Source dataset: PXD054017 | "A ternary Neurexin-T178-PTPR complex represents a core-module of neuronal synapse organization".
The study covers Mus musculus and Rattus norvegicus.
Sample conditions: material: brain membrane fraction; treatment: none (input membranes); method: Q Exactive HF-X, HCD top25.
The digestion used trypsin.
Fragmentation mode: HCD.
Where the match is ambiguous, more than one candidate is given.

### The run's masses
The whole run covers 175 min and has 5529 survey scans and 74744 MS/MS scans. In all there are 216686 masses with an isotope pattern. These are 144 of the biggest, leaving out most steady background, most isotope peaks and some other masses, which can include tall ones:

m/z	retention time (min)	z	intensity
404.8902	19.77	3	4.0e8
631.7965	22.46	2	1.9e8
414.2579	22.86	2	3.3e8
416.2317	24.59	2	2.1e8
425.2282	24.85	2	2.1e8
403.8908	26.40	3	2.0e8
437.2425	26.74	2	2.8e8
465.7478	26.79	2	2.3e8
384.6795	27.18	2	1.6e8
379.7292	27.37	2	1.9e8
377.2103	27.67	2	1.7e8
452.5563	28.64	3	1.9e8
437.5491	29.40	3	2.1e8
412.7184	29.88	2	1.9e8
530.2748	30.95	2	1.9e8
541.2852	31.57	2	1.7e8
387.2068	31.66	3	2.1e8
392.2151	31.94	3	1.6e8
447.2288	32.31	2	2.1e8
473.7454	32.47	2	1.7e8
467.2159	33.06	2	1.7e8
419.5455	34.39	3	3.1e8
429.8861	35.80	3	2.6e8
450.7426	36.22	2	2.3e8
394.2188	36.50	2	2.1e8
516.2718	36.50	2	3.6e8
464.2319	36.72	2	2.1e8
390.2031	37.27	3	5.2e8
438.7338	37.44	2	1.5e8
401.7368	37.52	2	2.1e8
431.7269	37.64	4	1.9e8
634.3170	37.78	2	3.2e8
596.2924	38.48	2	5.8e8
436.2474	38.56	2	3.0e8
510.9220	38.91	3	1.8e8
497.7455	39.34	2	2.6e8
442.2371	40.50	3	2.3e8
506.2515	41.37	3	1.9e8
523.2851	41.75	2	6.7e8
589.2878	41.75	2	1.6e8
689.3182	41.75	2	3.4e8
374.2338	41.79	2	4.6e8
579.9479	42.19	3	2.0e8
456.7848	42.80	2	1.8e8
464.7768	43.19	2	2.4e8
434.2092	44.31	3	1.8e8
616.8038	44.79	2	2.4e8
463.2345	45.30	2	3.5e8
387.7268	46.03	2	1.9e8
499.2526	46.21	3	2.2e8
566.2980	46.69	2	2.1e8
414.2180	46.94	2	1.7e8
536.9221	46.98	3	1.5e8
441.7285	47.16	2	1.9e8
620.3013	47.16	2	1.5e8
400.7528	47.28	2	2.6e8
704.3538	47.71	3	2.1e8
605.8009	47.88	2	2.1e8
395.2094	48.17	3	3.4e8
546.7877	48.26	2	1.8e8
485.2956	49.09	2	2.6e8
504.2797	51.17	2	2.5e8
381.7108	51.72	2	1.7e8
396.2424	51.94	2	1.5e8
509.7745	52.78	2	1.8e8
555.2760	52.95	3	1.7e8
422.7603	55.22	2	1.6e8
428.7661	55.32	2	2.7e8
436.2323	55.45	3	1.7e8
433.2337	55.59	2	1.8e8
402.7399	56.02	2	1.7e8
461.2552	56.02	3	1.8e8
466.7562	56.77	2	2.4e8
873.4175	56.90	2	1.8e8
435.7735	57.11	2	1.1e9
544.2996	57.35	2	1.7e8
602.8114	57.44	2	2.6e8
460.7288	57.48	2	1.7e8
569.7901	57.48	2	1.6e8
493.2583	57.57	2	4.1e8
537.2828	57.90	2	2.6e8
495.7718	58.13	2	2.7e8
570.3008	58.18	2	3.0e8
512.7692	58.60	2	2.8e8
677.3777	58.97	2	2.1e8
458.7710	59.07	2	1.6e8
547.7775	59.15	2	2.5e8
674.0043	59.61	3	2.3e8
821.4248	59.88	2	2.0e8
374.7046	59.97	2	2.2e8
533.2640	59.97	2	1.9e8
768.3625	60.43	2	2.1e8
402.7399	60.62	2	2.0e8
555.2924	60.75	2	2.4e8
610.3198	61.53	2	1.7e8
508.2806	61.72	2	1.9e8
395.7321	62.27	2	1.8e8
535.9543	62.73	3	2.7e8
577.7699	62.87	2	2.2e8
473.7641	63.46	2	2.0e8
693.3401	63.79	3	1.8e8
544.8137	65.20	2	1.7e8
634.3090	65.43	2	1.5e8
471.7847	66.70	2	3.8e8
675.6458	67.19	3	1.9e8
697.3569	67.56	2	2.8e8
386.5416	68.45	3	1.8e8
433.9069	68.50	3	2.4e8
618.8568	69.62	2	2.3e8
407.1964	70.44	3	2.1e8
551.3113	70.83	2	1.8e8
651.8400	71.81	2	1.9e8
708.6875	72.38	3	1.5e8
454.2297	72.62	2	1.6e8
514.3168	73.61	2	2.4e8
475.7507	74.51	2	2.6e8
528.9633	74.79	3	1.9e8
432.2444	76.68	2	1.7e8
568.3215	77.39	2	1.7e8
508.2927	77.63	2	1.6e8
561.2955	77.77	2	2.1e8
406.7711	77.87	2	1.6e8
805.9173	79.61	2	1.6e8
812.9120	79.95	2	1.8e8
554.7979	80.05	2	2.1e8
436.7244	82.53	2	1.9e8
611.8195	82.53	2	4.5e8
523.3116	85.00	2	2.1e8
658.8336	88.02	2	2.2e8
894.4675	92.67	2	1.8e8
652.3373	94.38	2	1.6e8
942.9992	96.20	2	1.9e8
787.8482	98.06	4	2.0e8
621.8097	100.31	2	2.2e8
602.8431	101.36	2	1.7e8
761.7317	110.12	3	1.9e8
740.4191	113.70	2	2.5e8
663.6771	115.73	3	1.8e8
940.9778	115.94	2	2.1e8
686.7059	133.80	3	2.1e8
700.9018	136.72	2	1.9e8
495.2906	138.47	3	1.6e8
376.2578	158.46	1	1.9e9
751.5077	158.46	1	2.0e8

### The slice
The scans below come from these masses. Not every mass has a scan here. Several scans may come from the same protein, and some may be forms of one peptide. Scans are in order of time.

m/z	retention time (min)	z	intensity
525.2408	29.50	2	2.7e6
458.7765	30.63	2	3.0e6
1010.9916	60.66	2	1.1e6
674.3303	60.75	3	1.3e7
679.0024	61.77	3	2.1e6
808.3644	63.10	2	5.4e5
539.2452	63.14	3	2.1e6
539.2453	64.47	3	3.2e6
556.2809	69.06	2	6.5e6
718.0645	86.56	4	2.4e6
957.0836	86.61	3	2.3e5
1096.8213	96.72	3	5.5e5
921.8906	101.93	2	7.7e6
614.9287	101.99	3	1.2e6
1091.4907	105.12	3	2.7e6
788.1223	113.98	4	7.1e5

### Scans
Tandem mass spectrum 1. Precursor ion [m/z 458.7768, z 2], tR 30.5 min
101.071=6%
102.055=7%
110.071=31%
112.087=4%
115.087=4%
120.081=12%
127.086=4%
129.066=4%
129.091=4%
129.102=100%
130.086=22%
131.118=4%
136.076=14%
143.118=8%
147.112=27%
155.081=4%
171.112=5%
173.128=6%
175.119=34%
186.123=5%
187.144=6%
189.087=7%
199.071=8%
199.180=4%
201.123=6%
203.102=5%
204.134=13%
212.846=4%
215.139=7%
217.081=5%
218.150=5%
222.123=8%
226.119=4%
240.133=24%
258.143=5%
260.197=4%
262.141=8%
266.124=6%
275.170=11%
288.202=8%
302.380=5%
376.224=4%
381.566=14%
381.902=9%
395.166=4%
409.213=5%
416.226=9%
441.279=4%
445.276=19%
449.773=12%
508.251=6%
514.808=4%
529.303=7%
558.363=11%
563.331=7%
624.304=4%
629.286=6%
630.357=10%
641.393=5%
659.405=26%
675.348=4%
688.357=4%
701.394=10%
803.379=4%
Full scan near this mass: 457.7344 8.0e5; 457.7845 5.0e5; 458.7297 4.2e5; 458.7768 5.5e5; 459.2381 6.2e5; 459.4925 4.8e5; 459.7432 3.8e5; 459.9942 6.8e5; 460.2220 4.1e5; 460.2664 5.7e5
Matched peaks: 147.112 is y1 +K | 204.134 is y2 +G | 275.170 is y3 +A | 445.276 is y5 +GL | 558.363 is y6 +L | 659.405 is y7 +T | 258.143 is b2 +EK | 529.303 is b5 +TLG | 129.102 is y1-H2O | 130.086 is y1-NH3 | 186.123 is y2-H2O | 641.393 is y7-H2O | 240.133 is b2-H2O | 102.055 is a1 | 449.773 is parent-H2O 2+
Top hit: EKTLGLAGK (99%)

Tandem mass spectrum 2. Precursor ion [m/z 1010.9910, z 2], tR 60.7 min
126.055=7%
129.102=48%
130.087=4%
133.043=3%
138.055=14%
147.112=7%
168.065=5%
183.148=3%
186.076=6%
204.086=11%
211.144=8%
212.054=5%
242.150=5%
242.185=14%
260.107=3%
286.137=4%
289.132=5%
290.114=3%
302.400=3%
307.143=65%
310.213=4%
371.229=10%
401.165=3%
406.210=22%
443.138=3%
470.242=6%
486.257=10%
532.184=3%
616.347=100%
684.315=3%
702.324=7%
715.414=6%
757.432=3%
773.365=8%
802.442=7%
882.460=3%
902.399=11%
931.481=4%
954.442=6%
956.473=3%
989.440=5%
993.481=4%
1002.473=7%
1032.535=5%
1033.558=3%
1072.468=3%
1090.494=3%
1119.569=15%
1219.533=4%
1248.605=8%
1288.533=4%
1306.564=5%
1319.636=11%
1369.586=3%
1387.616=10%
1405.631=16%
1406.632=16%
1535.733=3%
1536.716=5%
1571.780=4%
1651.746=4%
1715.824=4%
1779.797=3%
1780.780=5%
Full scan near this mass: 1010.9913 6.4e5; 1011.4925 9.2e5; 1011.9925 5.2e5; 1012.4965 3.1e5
Matched peaks: 147.112 is y1 +K | 307.143 is y2 +C(cam) | 406.210 is y3 +V | 616.347 is y5 +PL | 715.414 is y6 +V | 802.442 is y7 +S | 931.481 is y8 +E | 1032.535 is y9 +T | 1119.569 is y10 +S | 1248.605 is y11 +E | 1319.636 is y12 +A | 1535.733 is y14 +SE | 1779.797 is y16 +ED | 954.442 is y17 2+ +K | 242.185 is b2 +LK | 371.229 is b3 +E | 486.257 is b4 +D | 702.324 is b6 +SE | 773.365 is b7 +A | 902.399 is b8 +E | 989.440 is b9 +S | 1090.494 is b10 +T | 1219.533 is b11 +E | 1306.564 is b12 +S | 1405.631 is b13 +V | 129.102 is y1-H2O | 130.087 is y1-NH3 | 289.132 is y2-H2O | 290.114 is y2-NH3 | 684.315 is b6-H2O | 1072.468 is b10-H2O | 1288.533 is b12-H2O | 1387.616 is b13-H2O | 1002.473 is parent-NH3 2+ | 183.148 is int PL-CO | 211.144 is int PL | 260.107 is int VC(cam) | 310.213 is int VPL | 470.242 is int PLVC(cam) | 133.043 is imm(C(cam)) | 1406.632 is b13 iso1 | 1536.716 is y14 iso1 | 1780.780 is y16 iso1
Top hit: LKEDSEAESTESVPLVC(cam)K (99%)

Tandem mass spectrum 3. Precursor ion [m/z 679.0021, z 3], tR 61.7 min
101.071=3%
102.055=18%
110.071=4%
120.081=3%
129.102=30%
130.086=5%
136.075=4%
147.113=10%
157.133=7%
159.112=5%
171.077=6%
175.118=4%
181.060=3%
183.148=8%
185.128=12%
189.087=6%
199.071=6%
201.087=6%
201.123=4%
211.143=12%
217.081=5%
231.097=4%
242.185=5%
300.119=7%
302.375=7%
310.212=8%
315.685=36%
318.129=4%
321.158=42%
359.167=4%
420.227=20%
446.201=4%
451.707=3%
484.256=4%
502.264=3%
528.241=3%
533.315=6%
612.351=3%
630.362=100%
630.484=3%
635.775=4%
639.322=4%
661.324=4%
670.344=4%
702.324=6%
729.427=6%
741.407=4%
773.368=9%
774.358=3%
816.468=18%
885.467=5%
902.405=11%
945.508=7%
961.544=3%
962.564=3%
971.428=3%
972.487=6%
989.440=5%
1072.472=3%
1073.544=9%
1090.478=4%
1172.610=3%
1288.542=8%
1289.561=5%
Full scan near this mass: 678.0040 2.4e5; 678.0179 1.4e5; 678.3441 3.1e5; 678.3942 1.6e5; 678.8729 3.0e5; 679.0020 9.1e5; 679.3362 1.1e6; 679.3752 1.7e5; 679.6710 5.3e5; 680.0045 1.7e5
Relative to scan 2, the neutral mass is about 14.02 Da heavier. Recurring here: scan 2's b2, b6, b7, b8, b9, b10 and y1. Shifted by that mass: scan 2's y2 to 321.158, y3 to 420.227, y5 to 630.362, y6 to 729.427, y7 to 816.468.
Matched peaks: 147.113 is y1 +K | 321.158 is y2 +C(pam) | 420.227 is y3 +V | 533.315 is y4 +L | 630.362 is y5 +P | 315.685 is y5 2+ | 729.427 is y6 +V | 816.468 is y7 +S | 945.508 is y8 +E | 242.185 is b2 +LK | 702.324 is b6 | 773.368 is b7 +A | 902.405 is b8 +E | 451.707 is b8 2+ | 989.440 is b9 +S | 1090.478 is b10 +T | 129.102 is y1-H2O | 130.086 is y1-NH3 | 971.428 is b9-H2O | 1072.472 is b10-H2O | 1288.542 is b12-H2O | 171.077 is int ST-H2O | 183.148 is int PL-CO | 189.087 is int ST | 199.071 is int SE-H2O | 201.087 is int EA | 211.143 is int PL | 217.081 is int SE | 231.097 is int TE | 300.119 is int EST-H2O | 310.212 is int VPL | 318.129 is int EST | 484.256 is int PLVC(pam) | 102.055 is imm(E) | 1289.561 is b12-H2O iso1
Top hit: LKEDSEAESTESVPLVC(pam)K (90%)

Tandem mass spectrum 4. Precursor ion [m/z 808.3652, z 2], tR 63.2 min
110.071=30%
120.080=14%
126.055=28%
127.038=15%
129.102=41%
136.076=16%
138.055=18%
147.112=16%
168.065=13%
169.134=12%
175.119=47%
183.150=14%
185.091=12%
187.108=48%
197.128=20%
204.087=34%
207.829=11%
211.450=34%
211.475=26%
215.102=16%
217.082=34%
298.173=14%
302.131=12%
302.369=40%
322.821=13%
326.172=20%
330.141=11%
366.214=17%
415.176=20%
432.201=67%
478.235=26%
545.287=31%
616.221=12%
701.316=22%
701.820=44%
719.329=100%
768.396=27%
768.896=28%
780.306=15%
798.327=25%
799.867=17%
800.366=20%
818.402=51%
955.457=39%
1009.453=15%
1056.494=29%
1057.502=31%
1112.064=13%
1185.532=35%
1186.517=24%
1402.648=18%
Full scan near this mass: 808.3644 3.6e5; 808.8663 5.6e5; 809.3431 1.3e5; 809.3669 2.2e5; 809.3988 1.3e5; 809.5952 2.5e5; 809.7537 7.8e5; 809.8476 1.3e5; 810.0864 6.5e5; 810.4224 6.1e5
Matched peaks: 175.119 is y1 +R | 432.201 is y3 +PC(cam) | 545.287 is y4 +L | 719.329 is y5 +C(pam) | 818.402 is y6 +V | 955.457 is y7 +H | 478.235 is y7 2+ | 1056.494 is y8 +T | 1185.532 is y9 +E | 701.316 is y11 2+ +SE | 215.102 is b2 +DV | 302.131 is b3 +S | 798.327 is b7 | 415.176 is y3-NH3 | 780.306 is b7-H2O | 187.108 is a2 | 217.082 is int SE | 110.071 is imm(H) | 1057.502 is y8 iso1 | 1186.517 is y9 iso1
Top hit: DVSEETHVC(pam)LPC(cam)R (90%)

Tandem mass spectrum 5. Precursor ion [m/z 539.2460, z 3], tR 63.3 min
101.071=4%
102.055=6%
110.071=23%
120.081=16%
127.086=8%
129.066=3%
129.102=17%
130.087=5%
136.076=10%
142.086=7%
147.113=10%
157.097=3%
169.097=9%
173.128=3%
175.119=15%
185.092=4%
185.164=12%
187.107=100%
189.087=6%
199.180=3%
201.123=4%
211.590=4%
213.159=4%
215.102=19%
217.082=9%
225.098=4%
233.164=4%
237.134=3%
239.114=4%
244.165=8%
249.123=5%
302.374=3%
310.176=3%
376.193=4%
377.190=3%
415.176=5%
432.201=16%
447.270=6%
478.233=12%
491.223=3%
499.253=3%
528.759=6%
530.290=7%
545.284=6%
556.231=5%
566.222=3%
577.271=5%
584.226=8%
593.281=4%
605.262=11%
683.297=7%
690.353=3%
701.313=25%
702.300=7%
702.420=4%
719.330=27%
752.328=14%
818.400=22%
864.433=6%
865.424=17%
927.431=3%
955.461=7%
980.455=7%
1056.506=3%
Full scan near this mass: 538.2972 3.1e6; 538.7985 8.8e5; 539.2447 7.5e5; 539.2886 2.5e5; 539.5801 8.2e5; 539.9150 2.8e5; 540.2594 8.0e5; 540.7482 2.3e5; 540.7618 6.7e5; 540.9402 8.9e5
The same neutral mass as scan 4, in a different charge state and at about the same time. Shared peaks include that scan's y3, y4, y5, y6, y7, y7 2+, y8 and y11 2+.
Matched peaks: 175.119 is y1 +R | 432.201 is y3 +PC(cam) | 545.284 is y4 +L | 719.330 is y5 +C(pam) | 818.400 is y6 +V | 955.461 is y7 +H | 478.233 is y7 2+ | 1056.506 is y8 +T | 528.759 is y8 2+ | 593.281 is y9 2+ +E | 701.313 is y11 2+ +SE | 215.102 is b2 +DV | 415.176 is y3-NH3 | 702.300 is y5-NH3 | 187.107 is a2 | 189.087 is int SE-CO | 217.082 is int SE | 237.134 is int HV | 239.114 is int TH | 102.055 is imm(E) | 110.071 is imm(H)
Top hit: DVSEETHVC(pam)LPC(cam)R (90%)

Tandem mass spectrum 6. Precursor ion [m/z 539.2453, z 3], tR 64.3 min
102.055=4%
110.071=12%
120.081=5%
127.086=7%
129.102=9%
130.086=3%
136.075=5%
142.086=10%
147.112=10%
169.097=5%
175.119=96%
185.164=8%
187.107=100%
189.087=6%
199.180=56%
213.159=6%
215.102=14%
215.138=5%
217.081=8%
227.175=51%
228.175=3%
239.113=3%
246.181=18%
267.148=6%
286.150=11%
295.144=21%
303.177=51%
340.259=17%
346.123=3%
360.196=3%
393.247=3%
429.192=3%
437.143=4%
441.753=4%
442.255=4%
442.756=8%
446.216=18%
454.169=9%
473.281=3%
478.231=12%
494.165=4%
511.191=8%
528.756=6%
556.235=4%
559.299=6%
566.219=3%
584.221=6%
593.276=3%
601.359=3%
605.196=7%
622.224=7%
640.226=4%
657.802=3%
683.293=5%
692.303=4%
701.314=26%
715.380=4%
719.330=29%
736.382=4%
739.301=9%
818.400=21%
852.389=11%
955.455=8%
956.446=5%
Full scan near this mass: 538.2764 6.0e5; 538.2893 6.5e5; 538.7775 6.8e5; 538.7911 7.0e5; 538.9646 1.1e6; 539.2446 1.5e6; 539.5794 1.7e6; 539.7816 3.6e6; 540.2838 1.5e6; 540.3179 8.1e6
The same neutral mass as scan 4, at another charge. A modification may sit on another residue here, which would move the fragments between the two sites. Recurring here: scan 4's b2, y1, y5, y6, y7, y7 2+ and y11 2+.
Matched peaks: 175.119 is y1 +R | 446.216 is y3 +PC(pam) | 559.299 is y4 +L | 719.330 is y5 +C(cam) | 818.400 is y6 +V | 955.455 is y7 +H | 478.231 is y7 2+ | 528.756 is y8 2+ +T | 593.276 is y9 2+ +E | 657.802 is y10 2+ +E | 701.314 is y11 2+ +S | 215.102 is b2 +DV | 429.192 is y3-NH3 | 692.303 is y11-H2O 2+ | 187.107 is a2 | 189.087 is int SE-CO | 217.081 is int SE | 239.113 is int TH | 346.123 is int SEE | 102.055 is imm(E) | 110.071 is imm(H) | 956.446 is y7 iso1
Top hit: DVSEETHVC(cam)LPC(pam)R (75%)

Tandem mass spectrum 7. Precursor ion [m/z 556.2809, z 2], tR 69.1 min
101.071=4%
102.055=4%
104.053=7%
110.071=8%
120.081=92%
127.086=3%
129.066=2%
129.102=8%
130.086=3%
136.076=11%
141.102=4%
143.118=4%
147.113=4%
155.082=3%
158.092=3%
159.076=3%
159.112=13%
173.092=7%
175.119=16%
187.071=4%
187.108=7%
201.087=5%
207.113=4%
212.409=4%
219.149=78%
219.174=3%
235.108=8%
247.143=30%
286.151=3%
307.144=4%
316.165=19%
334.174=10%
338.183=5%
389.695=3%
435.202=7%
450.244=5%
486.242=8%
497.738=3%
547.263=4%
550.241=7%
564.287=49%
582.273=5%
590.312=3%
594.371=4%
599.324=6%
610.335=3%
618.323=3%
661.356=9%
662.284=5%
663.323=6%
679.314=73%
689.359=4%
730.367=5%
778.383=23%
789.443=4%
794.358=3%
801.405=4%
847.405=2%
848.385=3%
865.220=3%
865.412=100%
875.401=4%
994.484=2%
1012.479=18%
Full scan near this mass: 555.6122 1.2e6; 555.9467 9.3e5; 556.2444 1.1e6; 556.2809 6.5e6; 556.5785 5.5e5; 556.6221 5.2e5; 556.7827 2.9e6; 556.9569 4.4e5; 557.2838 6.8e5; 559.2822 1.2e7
Matched peaks: 175.119 is y1 +R | 450.244 is y3 +FQ | 564.287 is y4 +N | 679.314 is y5 +N(deam) | 778.383 is y6 +V | 389.695 is y6 2+ | 865.412 is y7 +S | 1012.479 is y8 +F | 247.143 is b2 +VF | 334.174 is b3 +S | 158.092 is y1-NH3 | 286.151 is y2-NH3 | 662.284 is y5-NH3 | 847.405 is y7-H2O | 848.385 is y7-NH3 | 497.738 is y8-H2O 2+ | 316.165 is b3-H2O | 219.149 is a2 | 159.112 is int SV-CO | 187.108 is int SV | 207.113 is int FS-CO | 235.108 is int FS | 101.071 is imm(Q) | 120.081 is imm(F)
Top hit: VFSVN(deam)NFQR (99%)

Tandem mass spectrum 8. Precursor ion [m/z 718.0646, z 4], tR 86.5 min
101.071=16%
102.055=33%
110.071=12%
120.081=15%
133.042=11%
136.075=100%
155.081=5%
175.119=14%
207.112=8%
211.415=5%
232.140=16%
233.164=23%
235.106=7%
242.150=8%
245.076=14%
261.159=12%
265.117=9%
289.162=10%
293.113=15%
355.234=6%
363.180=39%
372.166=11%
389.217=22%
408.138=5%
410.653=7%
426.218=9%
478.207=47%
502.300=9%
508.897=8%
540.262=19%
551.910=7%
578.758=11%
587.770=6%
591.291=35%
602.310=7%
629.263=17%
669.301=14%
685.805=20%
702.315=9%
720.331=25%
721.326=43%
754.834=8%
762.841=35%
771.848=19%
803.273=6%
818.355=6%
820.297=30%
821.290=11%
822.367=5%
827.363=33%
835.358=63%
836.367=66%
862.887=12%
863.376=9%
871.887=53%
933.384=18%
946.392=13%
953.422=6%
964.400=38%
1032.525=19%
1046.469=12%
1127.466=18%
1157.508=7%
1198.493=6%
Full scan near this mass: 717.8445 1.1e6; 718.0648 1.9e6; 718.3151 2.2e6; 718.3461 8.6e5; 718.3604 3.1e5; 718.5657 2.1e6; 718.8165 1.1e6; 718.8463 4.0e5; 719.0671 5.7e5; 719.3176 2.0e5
Matched peaks: 175.119 is y1 +R | 232.140 is y2 +G | 363.180 is y3 +M | 478.207 is y4 +D | 591.291 is y5 +L | 720.331 is y6 +E | 835.358 is y7 +D | 964.400 is y8 +E | 1127.466 is y9 +Y | 1198.493 is y10 +A | 235.106 is b2 +FS | 372.166 is b3 +H | 629.263 is b11 2+ | 685.805 is b12 2+ +I | 721.326 is b13 2+ +A | 771.848 is b14 2+ +T | 836.367 is b15 2+ +E | 871.887 is b16 2+ +A | 953.422 is b17 2+ +Y | 702.315 is y6-H2O | 946.392 is y8-H2O | 762.841 is b14-H2O 2+ | 827.363 is b15-H2O 2+ | 862.887 is b16-H2O 2+ | 863.376 is b16-NH3 2+ | 207.112 is a2 | 245.076 is int ED | 265.117 is int YE-CO | 293.113 is int YE | 408.138 is int YED | 102.055 is imm(E) | 110.071 is imm(H) | 120.081 is imm(F) | 136.075 is imm(Y)
Top hit: FSHSSNNPRDDIATEAYEDELDMGR (99%)

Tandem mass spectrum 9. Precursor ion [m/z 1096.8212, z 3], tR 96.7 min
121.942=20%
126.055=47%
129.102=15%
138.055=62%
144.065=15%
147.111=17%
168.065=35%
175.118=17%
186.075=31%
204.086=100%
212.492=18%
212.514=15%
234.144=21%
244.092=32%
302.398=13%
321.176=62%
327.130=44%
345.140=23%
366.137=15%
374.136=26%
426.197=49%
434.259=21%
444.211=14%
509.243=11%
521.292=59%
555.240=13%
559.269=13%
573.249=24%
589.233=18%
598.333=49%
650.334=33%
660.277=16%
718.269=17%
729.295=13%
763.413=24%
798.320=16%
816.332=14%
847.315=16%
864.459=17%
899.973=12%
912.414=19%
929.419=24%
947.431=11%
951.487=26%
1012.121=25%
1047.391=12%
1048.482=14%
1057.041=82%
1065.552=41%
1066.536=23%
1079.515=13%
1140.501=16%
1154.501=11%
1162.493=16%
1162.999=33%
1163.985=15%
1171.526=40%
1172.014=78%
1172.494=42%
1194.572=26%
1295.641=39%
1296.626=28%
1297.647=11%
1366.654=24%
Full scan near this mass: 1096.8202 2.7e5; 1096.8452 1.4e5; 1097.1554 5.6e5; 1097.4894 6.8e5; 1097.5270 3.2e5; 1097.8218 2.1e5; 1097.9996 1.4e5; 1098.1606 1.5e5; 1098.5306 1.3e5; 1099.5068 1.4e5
Matched peaks: 147.111 is y1 +K | 234.144 is y2 +S | 321.176 is y3 +S | 434.259 is y4 +L | 521.292 is y5 +S | 650.334 is y6 +E | 763.413 is y7 +L | 864.459 is y8 +T | 951.487 is y9 +S | 1065.552 is y10 +N | 1194.572 is y11 +E | 1295.641 is y12 +T | 1366.654 is y13 +A | 1171.526 is y21 2+ | 244.092 is b2 +DQ | 345.140 is b3 +T | 444.211 is b4 +V | 573.249 is b5 +E | 660.277 is b6 +S | 947.431 is b9 +SSL | 129.102 is y1-H2O | 1048.482 is y10-NH3 | 1162.493 is y21-H2O 2+ | 1162.999 is y21-NH3 2+ | 327.130 is b3-H2O | 426.197 is b4-H2O | 555.240 is b5-H2O | 729.295 is b7-H2O | 816.332 is b8-H2O | 929.419 is b9-H2O | 374.136 is int PM(ox)E | 589.233 is int PM(ox)ESQ | 718.269 is int PM(ox)ESQE | 1172.014 is y21 2+ iso1 | 1296.626 is y12 iso1 | 1297.647 is y12 iso2
Top hit: DQTVESSSLPM(ox)ESQEEEATENSTLESLSSK (99%)

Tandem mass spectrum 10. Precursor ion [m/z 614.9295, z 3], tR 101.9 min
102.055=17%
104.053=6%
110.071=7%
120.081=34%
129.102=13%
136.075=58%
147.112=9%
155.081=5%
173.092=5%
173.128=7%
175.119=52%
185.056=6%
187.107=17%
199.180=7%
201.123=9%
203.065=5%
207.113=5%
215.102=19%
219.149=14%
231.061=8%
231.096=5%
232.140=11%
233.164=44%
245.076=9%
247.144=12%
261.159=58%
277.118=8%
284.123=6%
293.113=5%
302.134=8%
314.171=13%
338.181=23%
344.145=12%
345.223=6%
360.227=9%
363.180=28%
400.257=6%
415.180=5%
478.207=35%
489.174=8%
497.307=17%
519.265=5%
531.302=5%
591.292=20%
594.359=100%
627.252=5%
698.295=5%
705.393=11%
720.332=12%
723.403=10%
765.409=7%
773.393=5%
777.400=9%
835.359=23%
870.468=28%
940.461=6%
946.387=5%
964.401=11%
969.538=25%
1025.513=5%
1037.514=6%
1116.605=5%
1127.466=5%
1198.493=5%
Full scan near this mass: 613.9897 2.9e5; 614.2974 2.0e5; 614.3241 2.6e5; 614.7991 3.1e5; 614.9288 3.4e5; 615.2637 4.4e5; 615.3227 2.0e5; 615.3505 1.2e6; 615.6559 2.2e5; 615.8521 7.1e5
Compared with scan 8, the neutral mass is about 1026.46 Da lighter. Shared peaks include scan 8's y3, y4, y5, y6, y7, y8, y9 and y10.
Matched peaks: 175.119 is y1 +R | 232.140 is y2 +G | 363.180 is y3 +M | 478.207 is y4 +D | 591.292 is y5 +L | 720.332 is y6 +E | 835.359 is y7 +D | 964.401 is y8 +E | 1127.466 is y9 +Y | 1198.493 is y10 +A | 231.061 is b2 +DD | 344.145 is b3 +I | 415.180 is b4 +A | 231.096 is y4-NH3 2+ | 946.387 is y8-H2O | 698.295 is b7-H2O | 203.065 is a2 | 284.123 is int ATE-H2O | 302.134 is int ATE | 102.055 is imm(E) | 104.053 is imm(M) | 136.075 is imm(Y)
Top hit: DDIATEAYEDELDMGR (99%)
Probably mixed in: IFVFEPPPGVK/2 at m/z 615.35, with 147.112 is y1 | 261.159 is b2 | 360.227 is b3 | 400.257 is y4 | 497.307 is y5 | 594.359 is y6 | 723.403 is y7 | 870.468 is y8 | 969.538 is y9 | 1116.605 is y10

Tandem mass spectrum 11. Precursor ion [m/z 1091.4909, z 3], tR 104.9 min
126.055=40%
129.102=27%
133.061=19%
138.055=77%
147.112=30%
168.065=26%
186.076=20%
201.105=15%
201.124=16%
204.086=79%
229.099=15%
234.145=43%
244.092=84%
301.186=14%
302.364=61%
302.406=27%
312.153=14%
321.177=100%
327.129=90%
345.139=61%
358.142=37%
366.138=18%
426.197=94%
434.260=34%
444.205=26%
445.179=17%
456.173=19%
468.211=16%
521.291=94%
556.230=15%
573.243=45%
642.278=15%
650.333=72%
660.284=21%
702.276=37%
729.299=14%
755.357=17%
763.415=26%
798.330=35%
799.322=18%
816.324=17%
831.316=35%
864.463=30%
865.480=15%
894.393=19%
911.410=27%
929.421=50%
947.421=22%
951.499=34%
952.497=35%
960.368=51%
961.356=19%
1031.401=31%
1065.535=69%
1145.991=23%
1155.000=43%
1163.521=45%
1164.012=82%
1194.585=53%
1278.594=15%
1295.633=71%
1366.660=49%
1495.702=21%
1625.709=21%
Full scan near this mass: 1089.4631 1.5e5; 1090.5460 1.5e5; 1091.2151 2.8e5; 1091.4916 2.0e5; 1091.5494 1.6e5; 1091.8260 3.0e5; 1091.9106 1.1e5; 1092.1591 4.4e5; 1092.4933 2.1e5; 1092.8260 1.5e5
Relative to scan 9, the neutral mass is about 15.99 Da lighter. The peaks in common include scan 9's y6, y7, y8, y9, y10, y11, y12 and y13. Moved by the same mass, divided by the ion's charge: that scan's y21 2+ to 1163.521.
Matched peaks: 147.112 is y1 +K | 234.145 is y2 +S | 321.177 is y3 +S | 434.260 is y4 +L | 521.291 is y5 +S | 650.333 is y6 +E | 763.415 is y7 +L | 864.463 is y8 +T | 951.499 is y9 +S | 1065.535 is y10 +N | 1194.585 is y11 +E | 1295.633 is y12 +T | 1366.660 is y13 +A | 1495.702 is y14 +E | 1163.521 is y21 2+ | 244.092 is b2 +DQ | 345.139 is b3 +T | 444.205 is b4 +V | 573.243 is b5 +E | 660.284 is b6 +S | 947.421 is b9 +SSL | 129.102 is y1-H2O | 1278.594 is y12-NH3 | 1155.000 is y21-NH3 2+ | 327.129 is b3-H2O | 426.197 is b4-H2O | 556.230 is b5-NH3 | 642.278 is b6-H2O | 729.299 is b7-H2O | 816.324 is b8-H2O | 929.421 is b9-H2O | 201.105 is int PM-CO | 201.124 is int TV | 229.099 is int PM | 358.142 is int PME | 445.179 is int PMES | 702.276 is int PMESQE | 865.480 is y8 iso1 | 952.497 is y9 iso1 | 1164.012 is y21 2+ iso1
Top hit: DQTVESSSLPMESQEEEATENSTLESLSSK (99%)

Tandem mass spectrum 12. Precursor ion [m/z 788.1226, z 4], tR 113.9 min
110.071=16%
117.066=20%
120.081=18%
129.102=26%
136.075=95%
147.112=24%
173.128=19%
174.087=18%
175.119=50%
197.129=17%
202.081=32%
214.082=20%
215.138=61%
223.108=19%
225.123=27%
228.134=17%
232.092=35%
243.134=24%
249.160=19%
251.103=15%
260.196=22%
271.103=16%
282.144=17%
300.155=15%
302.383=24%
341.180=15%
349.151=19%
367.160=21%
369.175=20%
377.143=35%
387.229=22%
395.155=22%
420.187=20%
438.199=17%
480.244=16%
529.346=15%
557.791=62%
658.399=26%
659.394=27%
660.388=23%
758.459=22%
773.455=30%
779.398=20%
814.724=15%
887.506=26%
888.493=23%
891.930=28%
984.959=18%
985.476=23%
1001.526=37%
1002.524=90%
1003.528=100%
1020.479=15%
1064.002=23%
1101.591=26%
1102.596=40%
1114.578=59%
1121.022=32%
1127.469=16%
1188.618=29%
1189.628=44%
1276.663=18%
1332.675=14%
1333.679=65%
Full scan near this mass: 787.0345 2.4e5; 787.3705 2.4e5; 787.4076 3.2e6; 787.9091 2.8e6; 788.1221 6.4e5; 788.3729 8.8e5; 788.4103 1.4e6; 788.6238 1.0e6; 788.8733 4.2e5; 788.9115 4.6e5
Matched peaks: 147.112 is y1 +K | 260.196 is y2 +L | 773.455 is y6 | 387.229 is y6 2+ | 888.493 is y7 +D | 1114.578 is y9 +PE | 557.791 is y9 2+ | 891.930 is y15 2+ | 984.959 is y16 2+ +W | 1020.479 is y17 2+ +A | 1064.002 is y18 2+ +S | 1121.022 is y19 2+ +N | 232.092 is b3 +SGS | 395.155 is b4 +Y | 129.102 is y1-H2O | 214.082 is b3-H2O | 377.143 is b4-H2O | 117.066 is a2 | 367.160 is a4 | 110.071 is imm(H) | 136.075 is imm(Y) | 985.476 is y16 2+ iso1
Top hit: SGSYLNSSINSAWSEHSLDPEDIRDELK (90%)

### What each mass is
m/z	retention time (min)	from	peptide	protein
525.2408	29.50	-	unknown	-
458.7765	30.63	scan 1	EKTLGLAGK	Gpr158
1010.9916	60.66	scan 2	LKEDSEAESTESVPLVC(cam)K	Gpr158
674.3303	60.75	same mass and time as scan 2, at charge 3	LKEDSEAESTESVPLVC(cam)K	Gpr158
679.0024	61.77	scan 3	LKEDSEAESTESVPLVC(pam)K	Gpr158
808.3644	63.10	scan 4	DVSEETHVC(pam)LPC(cam)R	Gpr158
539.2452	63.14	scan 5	DVSEETHVC(pam)LPC(cam)R	Gpr158
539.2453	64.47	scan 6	DVSEETHVC(cam)LPC(pam)R (uncertain)	Gpr158, if the peptide is right
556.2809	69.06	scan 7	VFSVN(deam)NFQR	Gpr158
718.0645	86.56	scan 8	FSHSSNNPRDDIATEAYEDELDMGR	Gpr158
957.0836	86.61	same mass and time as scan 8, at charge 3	FSHSSNNPRDDIATEAYEDELDMGR	Gpr158
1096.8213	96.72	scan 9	DQTVESSSLPM(ox)ESQEEEATENSTLESLSSK	Gpr158
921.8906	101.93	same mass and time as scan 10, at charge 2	DDIATEAYEDELDMGR	Gpr158
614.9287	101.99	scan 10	DDIATEAYEDELDMGR	Gpr158
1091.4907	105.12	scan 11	DQTVESSSLPMESQEEEATENSTLESLSSK	Gpr158
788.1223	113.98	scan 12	SGSYLNSSINSAWSEHSLDPEDIRDELK	Gpr158

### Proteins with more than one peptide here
- Scans 1, 2, 3, 4, 5, 7, 8, 9, 10, 11 and 12: 8 peptides of Metabotropic glycine receptor (Gpr158, Q8C419). These scans cover residues 363-371, 384-396, 667-719, 826-855, 861-878 and 911-919 of its 1200 residues. Scan 6 may belong here too.